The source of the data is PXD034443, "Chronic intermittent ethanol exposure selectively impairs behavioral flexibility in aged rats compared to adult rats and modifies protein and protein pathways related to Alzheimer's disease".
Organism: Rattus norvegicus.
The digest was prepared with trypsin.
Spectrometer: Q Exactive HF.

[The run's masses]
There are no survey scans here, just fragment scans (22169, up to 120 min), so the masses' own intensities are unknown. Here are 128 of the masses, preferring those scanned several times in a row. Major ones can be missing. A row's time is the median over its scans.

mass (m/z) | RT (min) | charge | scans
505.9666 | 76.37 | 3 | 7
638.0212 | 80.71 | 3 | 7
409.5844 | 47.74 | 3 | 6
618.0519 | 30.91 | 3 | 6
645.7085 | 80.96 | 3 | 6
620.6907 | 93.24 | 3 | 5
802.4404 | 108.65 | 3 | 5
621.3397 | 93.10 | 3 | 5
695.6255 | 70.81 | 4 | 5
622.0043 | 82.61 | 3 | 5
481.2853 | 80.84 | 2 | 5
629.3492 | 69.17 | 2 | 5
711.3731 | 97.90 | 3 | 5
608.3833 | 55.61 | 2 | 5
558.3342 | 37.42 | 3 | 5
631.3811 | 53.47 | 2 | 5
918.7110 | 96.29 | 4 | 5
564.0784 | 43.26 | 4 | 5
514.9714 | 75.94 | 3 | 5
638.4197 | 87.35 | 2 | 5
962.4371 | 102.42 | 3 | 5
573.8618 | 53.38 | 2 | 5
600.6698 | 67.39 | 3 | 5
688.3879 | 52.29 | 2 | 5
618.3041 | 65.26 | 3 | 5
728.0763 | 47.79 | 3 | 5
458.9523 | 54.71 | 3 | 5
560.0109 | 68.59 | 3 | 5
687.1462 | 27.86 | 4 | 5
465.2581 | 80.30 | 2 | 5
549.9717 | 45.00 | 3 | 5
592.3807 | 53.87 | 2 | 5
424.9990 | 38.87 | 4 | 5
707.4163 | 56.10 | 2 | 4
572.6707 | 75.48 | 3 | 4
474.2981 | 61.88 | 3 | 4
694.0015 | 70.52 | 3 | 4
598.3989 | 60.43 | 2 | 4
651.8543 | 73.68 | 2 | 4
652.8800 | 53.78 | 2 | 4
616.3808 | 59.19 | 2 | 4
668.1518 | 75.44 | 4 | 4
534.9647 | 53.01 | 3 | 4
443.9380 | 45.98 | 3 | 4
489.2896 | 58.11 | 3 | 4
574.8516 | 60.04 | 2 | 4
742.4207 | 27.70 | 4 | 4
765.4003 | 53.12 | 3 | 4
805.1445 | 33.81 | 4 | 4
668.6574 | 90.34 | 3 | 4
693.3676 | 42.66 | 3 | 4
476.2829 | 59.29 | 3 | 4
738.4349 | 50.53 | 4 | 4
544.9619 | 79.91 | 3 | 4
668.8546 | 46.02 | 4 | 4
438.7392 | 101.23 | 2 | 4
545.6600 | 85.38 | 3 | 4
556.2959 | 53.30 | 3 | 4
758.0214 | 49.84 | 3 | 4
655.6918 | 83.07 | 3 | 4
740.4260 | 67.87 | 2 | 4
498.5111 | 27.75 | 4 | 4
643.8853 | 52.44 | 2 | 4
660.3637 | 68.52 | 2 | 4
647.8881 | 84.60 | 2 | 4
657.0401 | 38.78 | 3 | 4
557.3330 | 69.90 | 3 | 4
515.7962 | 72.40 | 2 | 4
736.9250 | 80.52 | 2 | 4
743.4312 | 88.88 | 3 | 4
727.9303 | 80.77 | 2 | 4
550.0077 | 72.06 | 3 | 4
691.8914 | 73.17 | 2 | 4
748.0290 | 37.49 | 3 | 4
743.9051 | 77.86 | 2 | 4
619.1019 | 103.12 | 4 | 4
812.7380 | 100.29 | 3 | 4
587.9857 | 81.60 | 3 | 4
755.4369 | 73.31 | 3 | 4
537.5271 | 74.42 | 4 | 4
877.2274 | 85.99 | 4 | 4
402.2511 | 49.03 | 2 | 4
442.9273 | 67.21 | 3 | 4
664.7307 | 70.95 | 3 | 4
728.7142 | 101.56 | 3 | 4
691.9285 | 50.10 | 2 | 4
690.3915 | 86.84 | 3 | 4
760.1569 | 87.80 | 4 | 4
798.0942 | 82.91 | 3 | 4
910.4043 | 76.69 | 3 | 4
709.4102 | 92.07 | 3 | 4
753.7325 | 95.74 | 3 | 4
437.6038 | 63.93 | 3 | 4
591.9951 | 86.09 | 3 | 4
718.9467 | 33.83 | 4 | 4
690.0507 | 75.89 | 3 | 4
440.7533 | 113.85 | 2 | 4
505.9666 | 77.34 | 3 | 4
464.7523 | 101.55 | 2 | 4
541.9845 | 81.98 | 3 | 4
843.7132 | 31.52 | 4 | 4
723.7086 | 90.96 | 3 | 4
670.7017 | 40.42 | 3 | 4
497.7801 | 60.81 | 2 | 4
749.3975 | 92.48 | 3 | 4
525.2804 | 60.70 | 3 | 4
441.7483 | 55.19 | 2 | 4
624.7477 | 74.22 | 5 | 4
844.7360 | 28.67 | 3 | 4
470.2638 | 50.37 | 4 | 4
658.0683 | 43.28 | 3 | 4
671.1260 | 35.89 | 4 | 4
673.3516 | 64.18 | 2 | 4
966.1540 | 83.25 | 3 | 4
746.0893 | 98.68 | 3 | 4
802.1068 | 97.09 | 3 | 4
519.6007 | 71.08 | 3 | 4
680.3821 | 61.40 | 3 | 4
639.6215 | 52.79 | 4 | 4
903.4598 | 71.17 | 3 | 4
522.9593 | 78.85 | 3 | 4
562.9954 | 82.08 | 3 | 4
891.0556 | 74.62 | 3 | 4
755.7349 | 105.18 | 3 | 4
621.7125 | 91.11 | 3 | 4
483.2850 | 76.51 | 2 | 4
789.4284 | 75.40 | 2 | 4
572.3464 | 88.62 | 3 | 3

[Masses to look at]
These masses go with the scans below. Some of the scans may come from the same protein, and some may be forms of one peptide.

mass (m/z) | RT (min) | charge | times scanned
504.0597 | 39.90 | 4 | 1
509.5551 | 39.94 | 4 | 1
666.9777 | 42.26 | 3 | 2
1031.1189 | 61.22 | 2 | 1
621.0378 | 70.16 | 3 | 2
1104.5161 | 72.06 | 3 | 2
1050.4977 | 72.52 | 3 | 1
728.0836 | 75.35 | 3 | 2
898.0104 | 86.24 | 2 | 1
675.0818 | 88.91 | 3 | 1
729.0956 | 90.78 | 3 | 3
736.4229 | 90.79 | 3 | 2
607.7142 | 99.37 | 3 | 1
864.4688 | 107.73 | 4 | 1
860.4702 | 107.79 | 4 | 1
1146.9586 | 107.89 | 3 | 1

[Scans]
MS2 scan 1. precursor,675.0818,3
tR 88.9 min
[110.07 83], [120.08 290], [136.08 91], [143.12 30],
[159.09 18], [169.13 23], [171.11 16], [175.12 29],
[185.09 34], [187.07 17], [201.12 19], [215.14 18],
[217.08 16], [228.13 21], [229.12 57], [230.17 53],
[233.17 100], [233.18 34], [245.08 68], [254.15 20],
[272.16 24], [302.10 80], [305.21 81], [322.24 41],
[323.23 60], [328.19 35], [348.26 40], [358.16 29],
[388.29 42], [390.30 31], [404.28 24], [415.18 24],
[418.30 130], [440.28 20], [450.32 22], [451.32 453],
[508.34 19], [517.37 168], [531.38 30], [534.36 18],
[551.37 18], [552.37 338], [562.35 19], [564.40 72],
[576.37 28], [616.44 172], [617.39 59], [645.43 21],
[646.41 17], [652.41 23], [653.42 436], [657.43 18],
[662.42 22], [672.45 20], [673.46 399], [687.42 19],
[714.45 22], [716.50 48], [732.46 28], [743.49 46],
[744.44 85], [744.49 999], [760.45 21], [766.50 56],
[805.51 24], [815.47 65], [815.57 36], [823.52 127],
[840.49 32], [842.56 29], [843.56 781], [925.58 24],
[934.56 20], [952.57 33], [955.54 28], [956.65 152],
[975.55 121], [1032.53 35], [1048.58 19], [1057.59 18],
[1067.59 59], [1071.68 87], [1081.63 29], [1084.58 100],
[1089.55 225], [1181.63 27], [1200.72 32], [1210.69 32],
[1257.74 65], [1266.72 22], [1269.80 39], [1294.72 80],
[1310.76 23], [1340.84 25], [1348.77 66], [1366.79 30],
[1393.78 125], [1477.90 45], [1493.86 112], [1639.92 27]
Peak labels: 143.12 [int AV-CO] | 171.11 [int AV] | 187.07 [int EG] | 201.12 [int ID-CO] | 215.14 [int LT] | 217.08 [int DE-CO] | 228.13 [int VGA] | 229.12 [int ID] | 245.08 [int DE] | 254.15 [int GLT-H2O] | 272.16 [int GLT] | 302.10 [int DEG] | 305.21 [tag ion] | 328.19 [int VID] | 358.16 [int IDE] | 390.30 [a1] | 415.18 [int IDEG] | 418.30 [b1] | 451.32 [y1] | 517.37 [b2] | 534.36 [y2-H2O] | 552.37 [y2] | 616.44 [b3] | 653.42 [y3] | 673.46 [b4] | 716.50 [a5] | 744.49 [b5] | 766.50 [y4] | 805.51 [y5-H2O] | 815.57 [a6] | 823.52 [y5] | 843.56 [b6] | 934.56 [y6-H2O] | 952.57 [y6] | 956.65 [b7] | 1067.59 [y7] | 1071.68 [b8] | 1200.72 [b9] | 1257.74 [b10]
Peptide candidates:
1. [TMTpro]-LVVGAVIDEGLTTK[TMTpro] [firm, 99%]
Protein: RCG48016, isoform CRA_c (C1h11orf98, A6HZX0)

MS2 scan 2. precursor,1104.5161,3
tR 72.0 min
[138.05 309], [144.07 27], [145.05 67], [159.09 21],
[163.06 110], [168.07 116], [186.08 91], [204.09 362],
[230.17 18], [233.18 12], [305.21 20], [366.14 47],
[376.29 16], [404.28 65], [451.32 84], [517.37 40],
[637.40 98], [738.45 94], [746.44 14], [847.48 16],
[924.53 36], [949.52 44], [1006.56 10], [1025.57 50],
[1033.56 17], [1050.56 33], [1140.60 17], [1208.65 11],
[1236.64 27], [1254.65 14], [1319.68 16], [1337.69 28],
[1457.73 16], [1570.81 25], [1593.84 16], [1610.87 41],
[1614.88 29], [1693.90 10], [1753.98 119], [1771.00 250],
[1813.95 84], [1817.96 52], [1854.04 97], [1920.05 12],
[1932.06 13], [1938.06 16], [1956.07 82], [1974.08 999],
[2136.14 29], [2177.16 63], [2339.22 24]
Peak labels: 138.05 [HexNAc fragment oxonium] | 144.07 [HexNAc fragment oxonium] | 159.09 [W immonium] | 168.07 [HexNAc-2H2O oxonium] | 186.08 [HexNAc-H2O oxonium] | 204.09 [HexNAc oxonium] | 305.21 [tag ion] | 366.14 [HexHexNAc oxonium] | 376.29 [a1] | 404.28 [b1] | 451.32 [y1] | 517.37 [b2] | 637.40 [y2] | 738.45 [y3] | 746.44 [b4] | 847.48 [b5] | 924.53 [y4] | 1025.57 [y5] | 1033.56 [b6] | 1140.60 [y6] | 1236.64 [y7-H2O] | 1254.65 [y7] | 1771.00 [Y0] | 1974.08 [Y1] | 2177.16 [Y2] | 2339.22 [Y3]
Peptide candidates:
1. [TMTpro]-VIN[Glycan:HexNAc2Hex7]DTWTWK[TMTpro] [good, 90%]
Protein: Hypoxia up-regulated protein 1 (Hyou1, Q63617)

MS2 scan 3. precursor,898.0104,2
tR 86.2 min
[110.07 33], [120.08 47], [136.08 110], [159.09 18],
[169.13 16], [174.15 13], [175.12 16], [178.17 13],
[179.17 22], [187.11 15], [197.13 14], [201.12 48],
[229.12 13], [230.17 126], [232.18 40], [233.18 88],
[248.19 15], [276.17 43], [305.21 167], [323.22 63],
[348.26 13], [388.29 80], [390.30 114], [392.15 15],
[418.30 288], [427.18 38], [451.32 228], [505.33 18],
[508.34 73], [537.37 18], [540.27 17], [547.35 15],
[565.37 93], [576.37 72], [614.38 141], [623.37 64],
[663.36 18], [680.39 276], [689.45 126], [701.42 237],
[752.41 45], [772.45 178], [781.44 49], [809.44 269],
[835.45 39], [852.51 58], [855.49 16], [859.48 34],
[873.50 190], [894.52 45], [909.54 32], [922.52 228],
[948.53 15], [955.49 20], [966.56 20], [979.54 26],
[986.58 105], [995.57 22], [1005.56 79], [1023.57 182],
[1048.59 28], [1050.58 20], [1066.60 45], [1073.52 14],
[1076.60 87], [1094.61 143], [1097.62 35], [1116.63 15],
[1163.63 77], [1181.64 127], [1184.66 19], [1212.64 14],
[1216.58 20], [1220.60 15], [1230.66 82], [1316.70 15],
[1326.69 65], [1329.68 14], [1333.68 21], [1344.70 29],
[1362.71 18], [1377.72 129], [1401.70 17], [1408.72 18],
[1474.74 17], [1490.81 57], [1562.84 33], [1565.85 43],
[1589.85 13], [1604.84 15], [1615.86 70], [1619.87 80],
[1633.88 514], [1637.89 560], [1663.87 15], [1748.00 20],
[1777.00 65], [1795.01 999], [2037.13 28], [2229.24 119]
Peak labels: 120.08 [F immonium] | 136.08 [Y immonium] | 305.21 [tag ion] | 390.30 [a1] | 392.15 [int FDE] | 418.30 [b1] | 451.32 [y1] | 537.37 [a2] | 547.35 [b2-H2O] | 565.37 [b2] | 614.38 [y2] | 680.39 [b3] | 701.42 [y3] | 772.45 [y4] | 781.44 [a4] | 809.44 [b4] | 855.49 [y5-H2O] | 873.50 [y5] | 894.52 [a5] | 922.52 [b5] | 986.58 [y6] | 995.57 [a6] | 1005.56 [b6-H2O] | 1023.57 [b6] | 1066.60 [a7] | 1076.60 [b7-H2O] | 1094.61 [b7] | 1097.62 [y7-H2O] | 1163.63 [b8-H2O] | 1181.64 [b8] | 1212.64 [y8-H2O] | 1230.66 [y8] | 1316.70 [a9] | 1326.69 [b9-H2O] | 1344.70 [b9] | 1377.72 [y9] | 1795.01 [parent]
Peptide candidates:
1. [TMTpro]-LFDELTASYK[TMTpro] [firm, 99%]
Protein: Serine/threonine-protein phosphatase 2A 56 kDa regulatory subunit beta isoform (Ppp2r5b, Q80W83)

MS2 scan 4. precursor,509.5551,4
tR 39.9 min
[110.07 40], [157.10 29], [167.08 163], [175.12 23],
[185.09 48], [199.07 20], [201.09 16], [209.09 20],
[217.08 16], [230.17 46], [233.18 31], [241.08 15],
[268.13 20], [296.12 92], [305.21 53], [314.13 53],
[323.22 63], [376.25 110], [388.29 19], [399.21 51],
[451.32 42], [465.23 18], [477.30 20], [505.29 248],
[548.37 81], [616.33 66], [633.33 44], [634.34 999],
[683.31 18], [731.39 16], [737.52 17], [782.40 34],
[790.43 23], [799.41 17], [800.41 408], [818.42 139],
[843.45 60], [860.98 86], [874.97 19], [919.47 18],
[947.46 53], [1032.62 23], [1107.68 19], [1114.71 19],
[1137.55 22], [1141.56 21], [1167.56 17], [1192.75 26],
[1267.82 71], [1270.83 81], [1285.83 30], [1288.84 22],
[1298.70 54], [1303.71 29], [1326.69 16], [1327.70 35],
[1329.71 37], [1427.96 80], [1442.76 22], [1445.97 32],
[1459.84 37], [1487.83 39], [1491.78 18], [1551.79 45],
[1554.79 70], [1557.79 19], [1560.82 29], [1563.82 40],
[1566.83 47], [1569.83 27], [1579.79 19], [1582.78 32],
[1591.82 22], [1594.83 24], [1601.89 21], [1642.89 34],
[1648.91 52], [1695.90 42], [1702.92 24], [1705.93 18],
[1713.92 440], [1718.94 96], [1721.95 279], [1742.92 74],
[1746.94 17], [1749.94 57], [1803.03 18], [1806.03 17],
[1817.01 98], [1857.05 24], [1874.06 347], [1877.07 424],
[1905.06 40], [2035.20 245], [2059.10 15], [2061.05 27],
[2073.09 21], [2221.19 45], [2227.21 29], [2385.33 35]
Peak labels: no assignments
Peptide candidates: unidentified

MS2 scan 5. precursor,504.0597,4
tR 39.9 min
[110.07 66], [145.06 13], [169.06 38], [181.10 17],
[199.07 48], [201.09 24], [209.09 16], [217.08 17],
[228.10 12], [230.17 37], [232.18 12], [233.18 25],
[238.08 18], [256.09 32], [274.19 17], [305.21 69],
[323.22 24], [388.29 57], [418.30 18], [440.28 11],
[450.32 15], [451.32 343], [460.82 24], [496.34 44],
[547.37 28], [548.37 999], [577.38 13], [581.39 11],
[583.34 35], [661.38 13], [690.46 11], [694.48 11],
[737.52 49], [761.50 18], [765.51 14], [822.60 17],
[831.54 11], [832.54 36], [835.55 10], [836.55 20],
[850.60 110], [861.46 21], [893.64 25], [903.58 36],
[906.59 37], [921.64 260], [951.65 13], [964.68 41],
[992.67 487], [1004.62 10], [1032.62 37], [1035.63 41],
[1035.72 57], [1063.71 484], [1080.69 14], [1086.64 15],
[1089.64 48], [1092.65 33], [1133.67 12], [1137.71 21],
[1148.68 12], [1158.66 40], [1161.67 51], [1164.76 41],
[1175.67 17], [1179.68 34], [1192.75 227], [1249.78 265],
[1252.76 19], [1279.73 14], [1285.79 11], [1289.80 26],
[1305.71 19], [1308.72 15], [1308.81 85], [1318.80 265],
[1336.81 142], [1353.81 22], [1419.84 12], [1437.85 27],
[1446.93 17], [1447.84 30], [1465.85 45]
Peak labels: 145.06 [int GS] | 199.07 [int SE-H2O] | 201.09 [int AE] | 217.08 [int SE] | 305.21 [tag ion] | 451.32 [y1] | 548.37 [y2] | 737.52 [b1] | 822.60 [a2] | 850.60 [b2] | 893.64 [a3] | 921.64 [b3] | 964.68 [a4] | 992.67 [b4] | 1035.72 [a5] | 1063.71 [b5] | 1164.76 [a6] | 1192.75 [b6] | 1249.78 [b7] | 1308.81 [a8] | 1318.80 [b8-H2O] | 1336.81 [b8] | 1437.85 [a9] | 1447.84 [b9-H2O] | 1465.85 [b9]
Peptide candidates:
1. [TMTpro]-K[TMTpro]LAAAEGSEPK[TMTpro] [firm, 99%]
Protein: Protein phosphatase inhibitor 2 (Ppp1r2, P50411)

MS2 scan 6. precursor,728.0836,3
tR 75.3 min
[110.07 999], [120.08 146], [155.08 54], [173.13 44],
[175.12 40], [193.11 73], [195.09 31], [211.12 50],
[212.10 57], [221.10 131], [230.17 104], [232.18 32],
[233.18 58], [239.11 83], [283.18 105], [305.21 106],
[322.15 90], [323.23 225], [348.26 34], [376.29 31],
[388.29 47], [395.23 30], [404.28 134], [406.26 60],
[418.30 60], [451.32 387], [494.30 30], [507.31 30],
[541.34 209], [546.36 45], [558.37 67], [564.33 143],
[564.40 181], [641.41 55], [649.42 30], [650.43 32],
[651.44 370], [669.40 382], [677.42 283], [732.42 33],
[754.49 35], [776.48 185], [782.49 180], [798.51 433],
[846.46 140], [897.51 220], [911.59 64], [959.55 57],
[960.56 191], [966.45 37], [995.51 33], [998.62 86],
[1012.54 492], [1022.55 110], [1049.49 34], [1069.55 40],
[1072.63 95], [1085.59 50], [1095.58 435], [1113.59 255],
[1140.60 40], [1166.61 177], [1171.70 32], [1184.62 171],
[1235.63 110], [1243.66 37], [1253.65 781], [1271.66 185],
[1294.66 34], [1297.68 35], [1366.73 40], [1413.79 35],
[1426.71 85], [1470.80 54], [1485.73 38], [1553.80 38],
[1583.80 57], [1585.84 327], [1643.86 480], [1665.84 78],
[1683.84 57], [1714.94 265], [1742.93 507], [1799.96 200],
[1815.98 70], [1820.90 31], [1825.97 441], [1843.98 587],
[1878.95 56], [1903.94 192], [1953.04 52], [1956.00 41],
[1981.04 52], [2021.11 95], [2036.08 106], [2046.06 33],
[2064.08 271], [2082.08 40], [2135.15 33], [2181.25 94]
Peak labels: 110.07 [H immonium] | 120.08 [F immonium] | 305.21 [tag ion] | 376.29 [a1] | 404.28 [b1] | 451.32 [y1] | 541.34 [b2] | 564.40 [y2] | 641.41 [a3] | 651.44 [y3] | 669.40 [b3] | 754.49 [a4] | 782.49 [b4] | 798.51 [y4] | 897.51 [b5] | 911.59 [y5] | 995.51 [b6-NH3] | 998.62 [y6] | 1012.54 [b6] | 1085.59 [a7] | 1095.58 [b7-H2O] | 1113.59 [b7] | 1166.61 [b8-H2O] | 1184.62 [b8] | 1243.66 [a9] | 1253.65 [b9-H2O] | 1271.66 [b9] | 1366.73 [b10-H2O]
Peptide candidates:
1. [TMTpro]-VHQLDDTASIFSLK[TMTpro] [firm, 99%]
Protein: Cyclin-dependent kinase 18 (Cdk18, O35832)

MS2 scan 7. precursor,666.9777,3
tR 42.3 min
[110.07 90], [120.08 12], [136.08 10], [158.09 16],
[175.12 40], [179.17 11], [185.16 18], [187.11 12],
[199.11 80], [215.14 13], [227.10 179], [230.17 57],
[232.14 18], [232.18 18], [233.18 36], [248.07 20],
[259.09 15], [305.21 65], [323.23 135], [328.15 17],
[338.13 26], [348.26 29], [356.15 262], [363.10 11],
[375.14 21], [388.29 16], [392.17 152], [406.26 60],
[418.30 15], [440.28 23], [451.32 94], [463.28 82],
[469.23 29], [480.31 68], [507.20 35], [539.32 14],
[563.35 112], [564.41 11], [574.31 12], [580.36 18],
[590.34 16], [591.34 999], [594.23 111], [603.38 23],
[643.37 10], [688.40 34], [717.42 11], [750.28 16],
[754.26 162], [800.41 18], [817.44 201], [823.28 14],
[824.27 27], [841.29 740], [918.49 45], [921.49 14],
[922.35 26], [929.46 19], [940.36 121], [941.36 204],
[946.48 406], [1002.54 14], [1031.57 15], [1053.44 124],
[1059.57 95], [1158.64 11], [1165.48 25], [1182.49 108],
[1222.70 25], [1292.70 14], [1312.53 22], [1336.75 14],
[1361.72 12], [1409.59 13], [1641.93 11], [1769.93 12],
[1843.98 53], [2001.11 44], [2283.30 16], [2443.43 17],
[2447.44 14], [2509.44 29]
Peak labels: 158.09 [y1-NH3] | 175.12 [y1] | 187.11 [int VS] | 199.11 [int PE-CO] | 227.10 [int PE] | 232.14 [y2] | 248.07 [int SC[Carbamidomethyl]] | 259.09 [int EE] | 305.21 [tag ion] | 338.13 [int PEE-H2O] | 356.15 [int PEE] | 363.10 [int C[Carbamidomethyl]SD] | 375.14 [y3-NH3] | 392.17 [y3] | 406.26 [b1] | 463.28 [b2] | 469.23 [int PEEL] | 507.20 [y4] | 563.35 [a3] | 574.31 [b3-NH3] | 591.34 [b3] | 594.23 [y5] | 688.40 [b4] | 754.26 [y6] | 800.41 [b5-NH3] | 817.44 [b5] | 823.28 [y7-H2O] | 824.27 [y7-NH3] | 841.29 [y7] | 918.49 [a6] | 922.35 [y8-H2O] | 929.46 [b6-NH3] | 940.36 [y8] | 946.48 [b6] | 1031.57 [a7] | 1053.44 [y9] | 1059.57 [b7] | 1158.64 [b8] | 1182.49 [y10]
Peptide candidates:
1. [TMTpro]-TGQPEELVSC[Carbamidomethyl]SDC[Carbamidomethyl]GR [firm, 99%]
Protein: Double PHD fingers 2 (Dpf2, A0ABK0LDI8)

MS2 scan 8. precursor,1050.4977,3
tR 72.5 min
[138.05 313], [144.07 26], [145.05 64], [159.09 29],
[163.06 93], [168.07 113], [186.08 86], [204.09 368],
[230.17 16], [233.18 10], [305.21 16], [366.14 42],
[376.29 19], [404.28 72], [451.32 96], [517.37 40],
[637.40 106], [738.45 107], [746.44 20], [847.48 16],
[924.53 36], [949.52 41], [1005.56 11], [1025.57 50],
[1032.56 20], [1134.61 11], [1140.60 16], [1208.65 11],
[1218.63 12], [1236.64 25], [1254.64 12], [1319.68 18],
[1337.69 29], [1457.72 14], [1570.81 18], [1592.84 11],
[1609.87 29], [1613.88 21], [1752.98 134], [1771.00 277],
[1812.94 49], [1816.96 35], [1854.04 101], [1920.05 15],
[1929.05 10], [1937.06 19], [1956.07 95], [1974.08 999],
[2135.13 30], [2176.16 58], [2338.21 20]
Peak labels: 138.05 [HexNAc fragment oxonium] | 144.07 [HexNAc fragment oxonium] | 159.09 [W immonium] | 168.07 [HexNAc-2H2O oxonium] | 186.08 [HexNAc-H2O oxonium] | 204.09 [HexNAc oxonium] | 305.21 [tag ion] | 366.14 [HexHexNAc oxonium] | 376.29 [a1] | 404.28 [b1] | 451.32 [y1] | 517.37 [b2] | 637.40 [y2] | 738.45 [y3] | 746.44 [b4] | 847.48 [b5] | 924.53 [y4] | 1025.57 [y5] | 1134.61 [b7] | 1140.60 [y6] | 1236.64 [y7-H2O] | 1254.64 [y7] | 1771.00 [Y0] | 1974.08 [Y1]
Peptide candidates:
1. [TMTpro]-VIN[Glycan:HexNAc2Hex6]DTWTWK[TMTpro] [good, 90%]
Protein: Hypoxia up-regulated protein 1 (Hyou1, Q63617)

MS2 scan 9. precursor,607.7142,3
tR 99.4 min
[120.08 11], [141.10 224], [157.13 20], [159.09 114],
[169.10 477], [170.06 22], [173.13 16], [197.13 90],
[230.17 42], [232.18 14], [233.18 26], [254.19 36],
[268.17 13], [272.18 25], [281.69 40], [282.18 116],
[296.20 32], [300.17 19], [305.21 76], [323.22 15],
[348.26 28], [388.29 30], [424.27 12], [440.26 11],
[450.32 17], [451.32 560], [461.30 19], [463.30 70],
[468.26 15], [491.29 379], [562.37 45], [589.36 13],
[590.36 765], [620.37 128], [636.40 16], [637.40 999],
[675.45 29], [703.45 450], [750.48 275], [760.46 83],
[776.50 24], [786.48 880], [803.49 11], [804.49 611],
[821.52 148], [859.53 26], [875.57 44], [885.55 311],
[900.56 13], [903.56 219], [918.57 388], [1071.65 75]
Peak labels: 141.10 [int PA-CO] | 159.09 [W immonium] | 169.10 [int PA] | 197.13 [int VP] | 268.17 [int VPA] | 272.18 [int IW-CO] | 282.18 [int PAI] | 300.17 [int IW] | 305.21 [tag ion] | 451.32 [y1] | 463.30 [a1] | 468.26 [int PAIW] | 491.29 [b1] | 562.37 [a2] | 590.36 [b2] | 620.37 [y2-NH3] | 637.40 [y2] | 675.45 [a3] | 703.45 [b3] | 750.48 [y3] | 776.50 [a4] | 786.48 [b4-H2O] | 804.49 [b4] | 821.52 [y4] | 875.57 [a5] | 885.55 [b5-H2O] | 903.56 [b5] | 918.57 [y5] | 1071.65 [b7]
Peptide candidates:
1. [TMTpro]-WVITVPAIWK[TMTpro] [fair, 65%]
2. [TMTpro]-WVLTVPAIWK[TMTpro] [speculative, 35%]
Protein: Heat shock 70 kDa protein 12A (Hspa12a, A0A8I6A691)

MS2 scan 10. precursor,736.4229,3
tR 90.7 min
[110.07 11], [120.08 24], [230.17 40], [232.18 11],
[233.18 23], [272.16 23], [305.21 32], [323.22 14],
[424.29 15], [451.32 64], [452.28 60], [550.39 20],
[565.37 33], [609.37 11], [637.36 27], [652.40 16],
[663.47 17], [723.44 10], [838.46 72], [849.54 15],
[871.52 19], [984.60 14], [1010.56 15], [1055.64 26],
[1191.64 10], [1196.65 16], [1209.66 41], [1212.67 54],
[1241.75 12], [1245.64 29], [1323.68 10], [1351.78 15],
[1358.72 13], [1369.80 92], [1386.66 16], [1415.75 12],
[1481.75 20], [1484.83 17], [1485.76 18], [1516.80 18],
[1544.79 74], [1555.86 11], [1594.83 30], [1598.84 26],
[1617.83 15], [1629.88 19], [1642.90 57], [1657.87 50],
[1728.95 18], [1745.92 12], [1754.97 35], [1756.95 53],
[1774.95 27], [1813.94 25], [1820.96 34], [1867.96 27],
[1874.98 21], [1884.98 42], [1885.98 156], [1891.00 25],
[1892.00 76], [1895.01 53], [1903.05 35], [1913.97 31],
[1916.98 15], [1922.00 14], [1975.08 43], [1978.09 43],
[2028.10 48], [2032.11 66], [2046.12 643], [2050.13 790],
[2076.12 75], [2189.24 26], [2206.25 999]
Peak labels: no assignments
Peptide candidates: unassigned

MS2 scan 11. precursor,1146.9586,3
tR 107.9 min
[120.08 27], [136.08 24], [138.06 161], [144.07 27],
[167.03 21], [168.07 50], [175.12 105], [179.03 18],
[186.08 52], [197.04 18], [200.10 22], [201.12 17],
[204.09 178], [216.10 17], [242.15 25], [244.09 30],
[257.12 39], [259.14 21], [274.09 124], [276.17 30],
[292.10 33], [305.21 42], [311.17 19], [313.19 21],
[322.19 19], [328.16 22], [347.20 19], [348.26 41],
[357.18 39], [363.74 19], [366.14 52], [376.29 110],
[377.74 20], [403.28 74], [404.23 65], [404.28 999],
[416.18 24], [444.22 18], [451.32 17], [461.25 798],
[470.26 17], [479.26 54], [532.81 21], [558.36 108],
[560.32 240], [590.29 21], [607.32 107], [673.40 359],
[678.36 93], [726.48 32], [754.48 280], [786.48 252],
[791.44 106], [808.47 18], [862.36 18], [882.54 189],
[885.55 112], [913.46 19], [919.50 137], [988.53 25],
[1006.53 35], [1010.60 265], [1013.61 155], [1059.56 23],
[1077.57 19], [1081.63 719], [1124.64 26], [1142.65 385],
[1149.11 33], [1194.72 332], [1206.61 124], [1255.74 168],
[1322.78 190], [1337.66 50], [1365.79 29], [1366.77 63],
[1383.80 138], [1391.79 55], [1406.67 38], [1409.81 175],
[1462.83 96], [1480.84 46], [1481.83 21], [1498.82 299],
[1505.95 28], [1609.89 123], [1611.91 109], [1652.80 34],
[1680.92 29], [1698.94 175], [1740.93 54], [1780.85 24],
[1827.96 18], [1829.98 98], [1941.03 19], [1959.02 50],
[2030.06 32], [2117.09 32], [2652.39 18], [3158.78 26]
Peak labels: 175.12 [y1] | 200.10 [int QA] | 201.12 [int SL] | 216.10 [int QS] | 242.15 [int LQ] | 244.09 [int DQ] | 257.12 [int QQ] | 259.14 [y2-NH3] | 276.17 [y2] | 305.21 [tag ion] | 313.19 [int QAL] | 328.16 [int QQA] | 347.20 [y3] | 357.18 [int LDQ] | 376.29 [a1] | 404.23 [y4] | 404.28 [b1] | 416.18 [int QSAE] | 444.22 [y5-NH3] | 461.25 [y5] | 470.26 [int LDQI] | 479.26 [int PGPVQ] | 558.36 [b3] | 560.32 [y6] | 607.32 [int PGPVQQ] | 673.40 [y7] | 726.48 [a5] | 754.48 [b5] | 786.48 [y8] | 882.54 [b6] | 885.55 [y9] | 1006.53 [y19-H2O++] | 1010.60 [b7] | 1013.61 [y10] | 1081.63 [b8] | 1124.64 [y11-H2O] | 1142.65 [y11] | 1194.72 [b9] | 1255.74 [y12] | 1322.78 [b10] | 1365.79 [y13-H2O] | 1366.77 [y13-NH3] | 1383.80 [y13] | 1391.79 [b11-H2O] | 1409.81 [b11] | 1462.83 [b12-H2O] | 1480.84 [b12] | 1498.82 [y14] | 1609.89 [b13] | 1611.91 [y15] | 1680.92 [y16-H2O] | 1698.94 [y16] | 1740.93 [b14] | 1827.96 [b15] | 1829.98 [y17] | 1941.03 [b16] | 1959.02 [y18] | 2030.06 [y19] | 2117.09 [y20]
Peptide candidates:
1. [TMTpro]-VPGPVQQALQSAEMSLDQIEQVILVGGATR [firm, 99%]
Protein: a variant or close relative of Hypoxia up-regulated protein 1 (Hyou1, Q63617)

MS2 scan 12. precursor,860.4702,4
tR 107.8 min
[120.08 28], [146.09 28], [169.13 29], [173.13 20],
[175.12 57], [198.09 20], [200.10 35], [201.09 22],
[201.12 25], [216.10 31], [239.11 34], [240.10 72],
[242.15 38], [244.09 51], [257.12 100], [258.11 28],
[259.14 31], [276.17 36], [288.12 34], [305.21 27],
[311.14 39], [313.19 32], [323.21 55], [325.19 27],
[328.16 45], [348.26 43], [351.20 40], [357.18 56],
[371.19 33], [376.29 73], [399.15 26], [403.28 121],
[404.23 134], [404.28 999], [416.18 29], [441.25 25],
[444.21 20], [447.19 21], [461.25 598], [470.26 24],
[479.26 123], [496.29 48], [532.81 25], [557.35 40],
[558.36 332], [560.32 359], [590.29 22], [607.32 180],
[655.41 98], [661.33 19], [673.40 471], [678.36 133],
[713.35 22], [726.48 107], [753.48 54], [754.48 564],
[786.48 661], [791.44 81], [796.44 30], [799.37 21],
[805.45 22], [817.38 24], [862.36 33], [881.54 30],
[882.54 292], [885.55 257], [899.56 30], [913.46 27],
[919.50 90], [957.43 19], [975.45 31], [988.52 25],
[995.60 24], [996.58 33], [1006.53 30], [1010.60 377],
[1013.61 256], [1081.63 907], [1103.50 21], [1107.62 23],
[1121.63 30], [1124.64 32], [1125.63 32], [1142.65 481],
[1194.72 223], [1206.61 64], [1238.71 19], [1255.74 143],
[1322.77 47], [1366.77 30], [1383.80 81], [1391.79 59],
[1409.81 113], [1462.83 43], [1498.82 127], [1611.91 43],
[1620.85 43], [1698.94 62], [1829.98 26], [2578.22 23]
The same neutral mass as scan 11, at another charge and at about the same time. The peaks in common include that scan's y10, y11, y12, y13, y14, y15, y16 and y17.
Peak labels: 173.13 [int SL-CO] | 175.12 [y1] | 198.09 [int QS-H2O] | 200.10 [int QA] | 201.09 [int AE] | 201.12 [int SL] | 216.10 [int QS] | 240.10 [int EQ-H2O] | 242.15 [int LQ] | 244.09 [int DQ] | 257.12 [int QQ] | 258.11 [int EQ] | 259.14 [y2-NH3] | 276.17 [y2] | 288.12 [int SAE] | 305.21 [tag ion] | 313.19 [int QAL] | 325.19 [int PVQ] | 328.16 [int QQA] | 351.20 [int PGPV] | 357.18 [int LDQ] | 371.19 [int QIE] | 376.29 [a1] | 404.23 [y4] | 404.28 [b1] | 416.18 [int QSAE] | 441.25 [int QQAL] | 447.19 [int MSLD] | 461.25 [y5] | 470.26 [int LDQI] | 479.26 [int PGPVQ] | 558.36 [b3] | 560.32 [y6] | 607.32 [int PGPVQQ] | 655.41 [b4] | 673.40 [y7] | 726.48 [a5] | 754.48 [b5] | 786.48 [y8] | 882.54 [b6] | 885.55 [y9] | 995.60 [y10-H2O] | 996.58 [y10-NH3] | 1006.53 [y19-H2O++] | 1010.60 [b7] | 1013.61 [y10] | 1081.63 [b8] | 1124.64 [y11-H2O] | 1125.63 [y11-NH3] | 1142.65 [y11] | 1194.72 [b9] | 1238.71 [y12-NH3] | 1255.74 [y12] | 1322.77 [b10] | 1366.77 [y13-NH3] | 1383.80 [y13] | 1391.79 [b11-H2O] | 1409.81 [b11] | 1462.83 [b12-H2O] | 1498.82 [y14] | 1611.91 [y15] | 1698.94 [y16] | 1829.98 [y17]
Peptide candidates:
1. [TMTpro]-VPGPVQQALQSAEMSLDQIEQVILVGGATR [firm, 99%]
Protein: a variant or close relative of Hypoxia up-regulated protein 1 (Hyou1, Q63617)

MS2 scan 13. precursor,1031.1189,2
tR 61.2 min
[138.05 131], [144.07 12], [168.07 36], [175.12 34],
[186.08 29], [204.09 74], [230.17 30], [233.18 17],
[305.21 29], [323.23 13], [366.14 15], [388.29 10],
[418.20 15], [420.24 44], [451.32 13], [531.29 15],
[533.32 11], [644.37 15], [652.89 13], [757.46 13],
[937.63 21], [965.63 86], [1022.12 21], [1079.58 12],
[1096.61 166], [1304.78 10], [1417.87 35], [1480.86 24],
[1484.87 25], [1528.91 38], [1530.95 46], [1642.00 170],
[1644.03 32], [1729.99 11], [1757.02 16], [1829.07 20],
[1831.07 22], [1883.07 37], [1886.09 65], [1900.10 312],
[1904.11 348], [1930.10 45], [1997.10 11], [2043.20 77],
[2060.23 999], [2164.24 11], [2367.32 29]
Peak labels: 175.12 [y1] | 305.21 [tag ion] | 418.20 [y3] | 420.24 [b1] | 531.29 [y4] | 533.32 [b2] | 644.37 [y5] | 652.89 [b6++] | 757.46 [y6] | 937.63 [a3] | 965.63 [b3] | 1022.12 [parent-H2O++] | 1079.58 [y9-NH3] | 1096.61 [y9] | 1304.78 [b6] | 1417.87 [b7] | 1528.91 [y10] | 1530.95 [b8] | 1642.00 [y11] | 1644.03 [b9]
Peptide candidates:
1. [TMTpro]-DLK[TMTpro]PQNLLINER [firm, 99%]
Protein: Cyclin-dependent kinase 18 (Cdk18, O35832) (or a close relative)

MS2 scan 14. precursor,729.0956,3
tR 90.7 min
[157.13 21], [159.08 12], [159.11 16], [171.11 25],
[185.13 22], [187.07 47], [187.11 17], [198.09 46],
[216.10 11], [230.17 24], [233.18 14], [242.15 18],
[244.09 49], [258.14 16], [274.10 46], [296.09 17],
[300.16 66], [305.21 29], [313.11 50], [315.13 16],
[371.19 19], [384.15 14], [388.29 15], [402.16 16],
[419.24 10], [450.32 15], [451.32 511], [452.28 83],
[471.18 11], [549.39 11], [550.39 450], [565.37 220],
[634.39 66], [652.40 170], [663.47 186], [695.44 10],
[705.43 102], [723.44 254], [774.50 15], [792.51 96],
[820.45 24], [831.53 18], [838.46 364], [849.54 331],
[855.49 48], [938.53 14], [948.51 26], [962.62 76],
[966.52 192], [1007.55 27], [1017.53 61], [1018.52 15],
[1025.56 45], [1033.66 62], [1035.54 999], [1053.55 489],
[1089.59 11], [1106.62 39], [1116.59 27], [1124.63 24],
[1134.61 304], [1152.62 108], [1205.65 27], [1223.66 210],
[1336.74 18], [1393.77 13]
Peak labels: 157.13 [int AL-CO] | 159.08 [int SA] | 159.11 [int SV-CO] | 171.11 [int VA] | 185.13 [int AL] | 187.07 [int AD] | 187.11 [int SV] | 198.09 [int QS-H2O] | 216.10 [int QS] | 242.15 [int ALG] | 244.09 [int DQ] | 258.14 [int SVA] | 274.10 [int SAD] | 300.16 [int LGE] | 305.21 [tag ion] | 315.13 [int ADQ] | 371.19 [int ALGE] | 402.16 [int SADQ] | 451.32 [y1] | 452.28 [b1] | 550.39 [y2] | 565.37 [b2] | 634.39 [b3-H2O] | 652.40 [b3] | 663.47 [y3] | 695.44 [a4] | 705.43 [b4-H2O] | 723.44 [b4] | 774.50 [y4-H2O] | 792.51 [y4] | 820.45 [b5-H2O] | 831.53 [y5-H2O] | 838.46 [b5] | 849.54 [y5] | 938.53 [a6] | 948.51 [b6-H2O] | 962.62 [y6] | 966.52 [b6] | 1025.56 [a7] | 1033.66 [y7] | 1035.54 [b7-H2O] | 1053.55 [b7] | 1124.63 [a8] | 1134.61 [b8-H2O] | 1152.62 [b8] | 1205.65 [b9-H2O] | 1223.66 [b9] | 1336.74 [b10] | 1393.77 [b11]
Peptide candidates:
1. [TMTpro]-FISADQSVALGELVK[TMTpro] [firm, 99%]
Protein: Heat shock 70 kDa protein 12A (Hspa12a, A0A8I6A691)

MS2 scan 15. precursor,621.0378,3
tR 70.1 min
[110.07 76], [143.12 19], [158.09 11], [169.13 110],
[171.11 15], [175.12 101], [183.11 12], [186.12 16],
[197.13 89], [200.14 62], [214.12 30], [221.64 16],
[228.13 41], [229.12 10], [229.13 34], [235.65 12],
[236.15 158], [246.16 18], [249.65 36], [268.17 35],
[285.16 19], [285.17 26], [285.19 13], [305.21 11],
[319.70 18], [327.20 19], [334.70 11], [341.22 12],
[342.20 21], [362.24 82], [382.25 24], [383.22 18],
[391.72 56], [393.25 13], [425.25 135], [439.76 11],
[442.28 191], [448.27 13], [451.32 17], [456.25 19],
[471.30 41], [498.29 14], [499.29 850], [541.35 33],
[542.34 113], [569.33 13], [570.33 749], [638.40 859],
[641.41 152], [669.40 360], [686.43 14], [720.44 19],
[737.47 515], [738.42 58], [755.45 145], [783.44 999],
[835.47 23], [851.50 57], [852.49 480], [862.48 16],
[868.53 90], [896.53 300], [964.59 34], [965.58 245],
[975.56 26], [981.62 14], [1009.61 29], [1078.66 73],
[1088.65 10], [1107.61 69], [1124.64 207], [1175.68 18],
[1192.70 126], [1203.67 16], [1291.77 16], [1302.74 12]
Peak labels: 110.07 [H immonium] | 143.12 [int AV-CO] | 158.09 [y1-NH3] | 169.13 [int VP-CO] | 171.11 [int AV] | 175.12 [y1] | 186.12 [int VN-CO] | 197.13 [int VP] | 200.14 [int NL-CO] | 214.12 [int VN] | 221.64 [y4++] | 228.13 [int NL] | 229.12 [int LD] | 229.13 [y2-NH3] | 246.16 [y2] | 268.17 [int PVA] | 285.16 [int AVN] | 305.21 [tag ion] | 319.70 [y6++] | 327.20 [int VNL] | 341.22 [int NLL] | 342.20 [int LLD] | 362.24 [b1] | 383.22 [b5-H2O++] | 393.25 [int VPVP] | 425.25 [y4-NH3] | 439.76 [b6-H2O++] | 442.28 [y4] | 456.25 [int NLLD] | 471.30 [a2] | 499.29 [b2] | 541.35 [y5] | 542.34 [a3] | 570.33 [b3] | 638.40 [y6] | 641.41 [a4] | 669.40 [b4] | 720.44 [y7-NH3] | 737.47 [y7] | 755.45 [a5] | 783.44 [b5] | 835.47 [y8-NH3] | 852.49 [y8] | 868.53 [a6] | 896.53 [b6] | 965.58 [y9] | 981.62 [a7] | 1009.61 [b7] | 1078.66 [y10] | 1107.61 [b8-NH3] | 1124.64 [b8] | 1175.68 [y11-NH3] | 1192.70 [y11] | 1291.77 [y12] | 1302.74 [b10-H2O]
Peptide candidates:
1. [TMTpro]-GHAVNLLDVPVPVAR [firm, 99%]
Protein: Dynamin-1-like protein (Dnm1l, O35303)

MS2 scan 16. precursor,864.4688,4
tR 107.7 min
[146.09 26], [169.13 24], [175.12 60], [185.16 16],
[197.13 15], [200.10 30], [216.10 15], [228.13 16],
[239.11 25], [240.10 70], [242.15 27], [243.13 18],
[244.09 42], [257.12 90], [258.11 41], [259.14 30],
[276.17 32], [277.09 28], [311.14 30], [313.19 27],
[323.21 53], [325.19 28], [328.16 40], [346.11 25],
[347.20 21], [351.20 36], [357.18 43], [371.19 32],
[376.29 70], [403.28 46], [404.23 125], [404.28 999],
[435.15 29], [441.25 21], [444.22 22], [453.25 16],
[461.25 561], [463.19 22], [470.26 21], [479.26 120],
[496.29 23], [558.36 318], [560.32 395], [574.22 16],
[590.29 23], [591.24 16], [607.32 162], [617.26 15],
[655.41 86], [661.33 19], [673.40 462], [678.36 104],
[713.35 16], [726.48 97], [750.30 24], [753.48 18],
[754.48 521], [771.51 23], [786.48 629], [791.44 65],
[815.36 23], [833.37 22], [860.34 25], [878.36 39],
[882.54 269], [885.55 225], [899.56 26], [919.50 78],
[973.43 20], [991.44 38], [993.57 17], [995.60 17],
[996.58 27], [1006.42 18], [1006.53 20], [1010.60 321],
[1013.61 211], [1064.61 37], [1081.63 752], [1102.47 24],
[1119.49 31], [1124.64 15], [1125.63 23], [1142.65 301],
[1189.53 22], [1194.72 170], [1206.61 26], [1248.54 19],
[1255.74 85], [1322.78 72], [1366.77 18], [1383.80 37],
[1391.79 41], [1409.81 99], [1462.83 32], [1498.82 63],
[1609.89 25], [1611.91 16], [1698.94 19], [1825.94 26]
Against scan 11, the neutral mass is about 15.99 Da heavier. The peaks in common include scan 11's y9, y10, y11, y12, y13, y14, y15 and y16.
Peak labels: 169.13 [int PV-CO] | 175.12 [y1] | 197.13 [int PV] | 200.10 [int QA] | 216.10 [int QS] | 228.13 [int VQ] | 240.10 [int EQ-H2O] | 242.15 [int LQ] | 243.13 [int IE] | 244.09 [int DQ] | 257.12 [int QQ] | 258.11 [int EQ] | 259.14 [y2-NH3] | 276.17 [y2] | 277.09 [int EM[Oxidation]] | 313.19 [int QAL] | 325.19 [int PVQ] | 328.16 [int QQA] | 347.20 [y3] | 351.20 [int PGPV] | 357.18 [int LDQ] | 371.19 [int QIE] | 376.29 [a1] | 404.23 [y4] | 404.28 [b1] | 435.15 [int SAEM[Oxidation]] | 441.25 [int QQAL] | 444.22 [y5-NH3] | 453.25 [int PVQQ] | 461.25 [y5] | 463.19 [int M[Oxidation]SLD] | 470.26 [int LDQI] | 479.26 [int PGPVQ] | 558.36 [b3] | 560.32 [y6] | 607.32 [int PGPVQQ] | 655.41 [b4] | 673.40 [y7] | 726.48 [a5] | 754.48 [b5] | 786.48 [y8] | 882.54 [b6] | 885.55 [y9] | 993.57 [b7-NH3] | 995.60 [y10-H2O] | 996.58 [y10-NH3] | 1010.60 [b7] | 1013.61 [y10] | 1064.61 [b8-NH3] | 1081.63 [b8] | 1124.64 [y11-H2O] | 1125.63 [y11-NH3] | 1142.65 [y11] | 1194.72 [b9] | 1255.74 [y12] | 1322.78 [b10] | 1366.77 [y13-NH3] | 1383.80 [y13] | 1391.79 [b11-H2O] | 1409.81 [b11] | 1462.83 [b12-H2O] | 1498.82 [y14] | 1609.89 [b13] | 1611.91 [y15] | 1698.94 [y16] | 1825.94 [b15-H2O]
Peptide candidates:
1. [TMTpro]-VPGPVQQALQSAEM[Oxidation]SLDQIEQVILVGGATR [firm, 99%]
Protein: a variant or close relative of Hypoxia up-regulated protein 1 (Hyou1, Q63617)

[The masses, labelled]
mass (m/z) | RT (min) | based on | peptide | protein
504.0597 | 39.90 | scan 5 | [TMTpro]-K[TMTpro]LAAAEGSEPK[TMTpro] | Ppp1r2
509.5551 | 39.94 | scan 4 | no label | -
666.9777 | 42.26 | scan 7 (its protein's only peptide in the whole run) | [TMTpro]-TGQPEELVSC[Carbamidomethyl]SDC[Carbamidomethyl]GR | Dpf2 (rests on one peptide)
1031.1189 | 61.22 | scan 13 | [TMTpro]-DLK[TMTpro]PQNLLINER | Cdk18 (or a close relative)
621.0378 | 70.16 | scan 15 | [TMTpro]-GHAVNLLDVPVPVAR | Dnm1l
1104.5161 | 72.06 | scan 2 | [TMTpro]-VIN[Glycan:HexNAc2Hex7]DTWTWK[TMTpro] | Hyou1
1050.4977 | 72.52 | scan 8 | [TMTpro]-VIN[Glycan:HexNAc2Hex6]DTWTWK[TMTpro] | Hyou1
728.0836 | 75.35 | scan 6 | [TMTpro]-VHQLDDTASIFSLK[TMTpro] | Cdk18
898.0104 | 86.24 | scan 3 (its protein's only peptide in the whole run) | [TMTpro]-LFDELTASYK[TMTpro] | Ppp2r5b (rests on one peptide)
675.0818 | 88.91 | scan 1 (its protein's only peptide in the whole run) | [TMTpro]-LVVGAVIDEGLTTK[TMTpro] | C1h11orf98 (rests on one peptide)
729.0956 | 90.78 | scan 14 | [TMTpro]-FISADQSVALGELVK[TMTpro] | Hspa12a
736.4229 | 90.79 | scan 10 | no label | -
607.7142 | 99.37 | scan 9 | [TMTpro]-WVITVPAIWK[TMTpro] (I or L uncertain) | Hspa12a
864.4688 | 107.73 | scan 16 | [TMTpro]-VPGPVQQALQSAEM[Oxidation]SLDQIEQVILVGGATR | a variant or close relative of Hyou1
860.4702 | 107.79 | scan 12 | [TMTpro]-VPGPVQQALQSAEMSLDQIEQVILVGGATR | a variant or close relative of Hyou1
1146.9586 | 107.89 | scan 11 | [TMTpro]-VPGPVQQALQSAEMSLDQIEQVILVGGATR | a variant or close relative of Hyou1

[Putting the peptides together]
- Scans 2, 8, 11, 12 and 16: 2 peptides of Hypoxia up-regulated protein 1 (Hyou1, Q63617) or of its close relatives.
- Scans 6 and 13: 2 peptides of Cyclin-dependent kinase 18 (Cdk18, O35832). These scans cover residues 242-253 and 409-422 of its 451 residues. 1 of the peptides could also come from a close relative.
- Scans 9 and 14: 2 peptides of Heat shock 70 kDa protein 12A (Hspa12a, A0A8I6A691). These scans cover residues 215-224 and 587-601 of its 691 residues.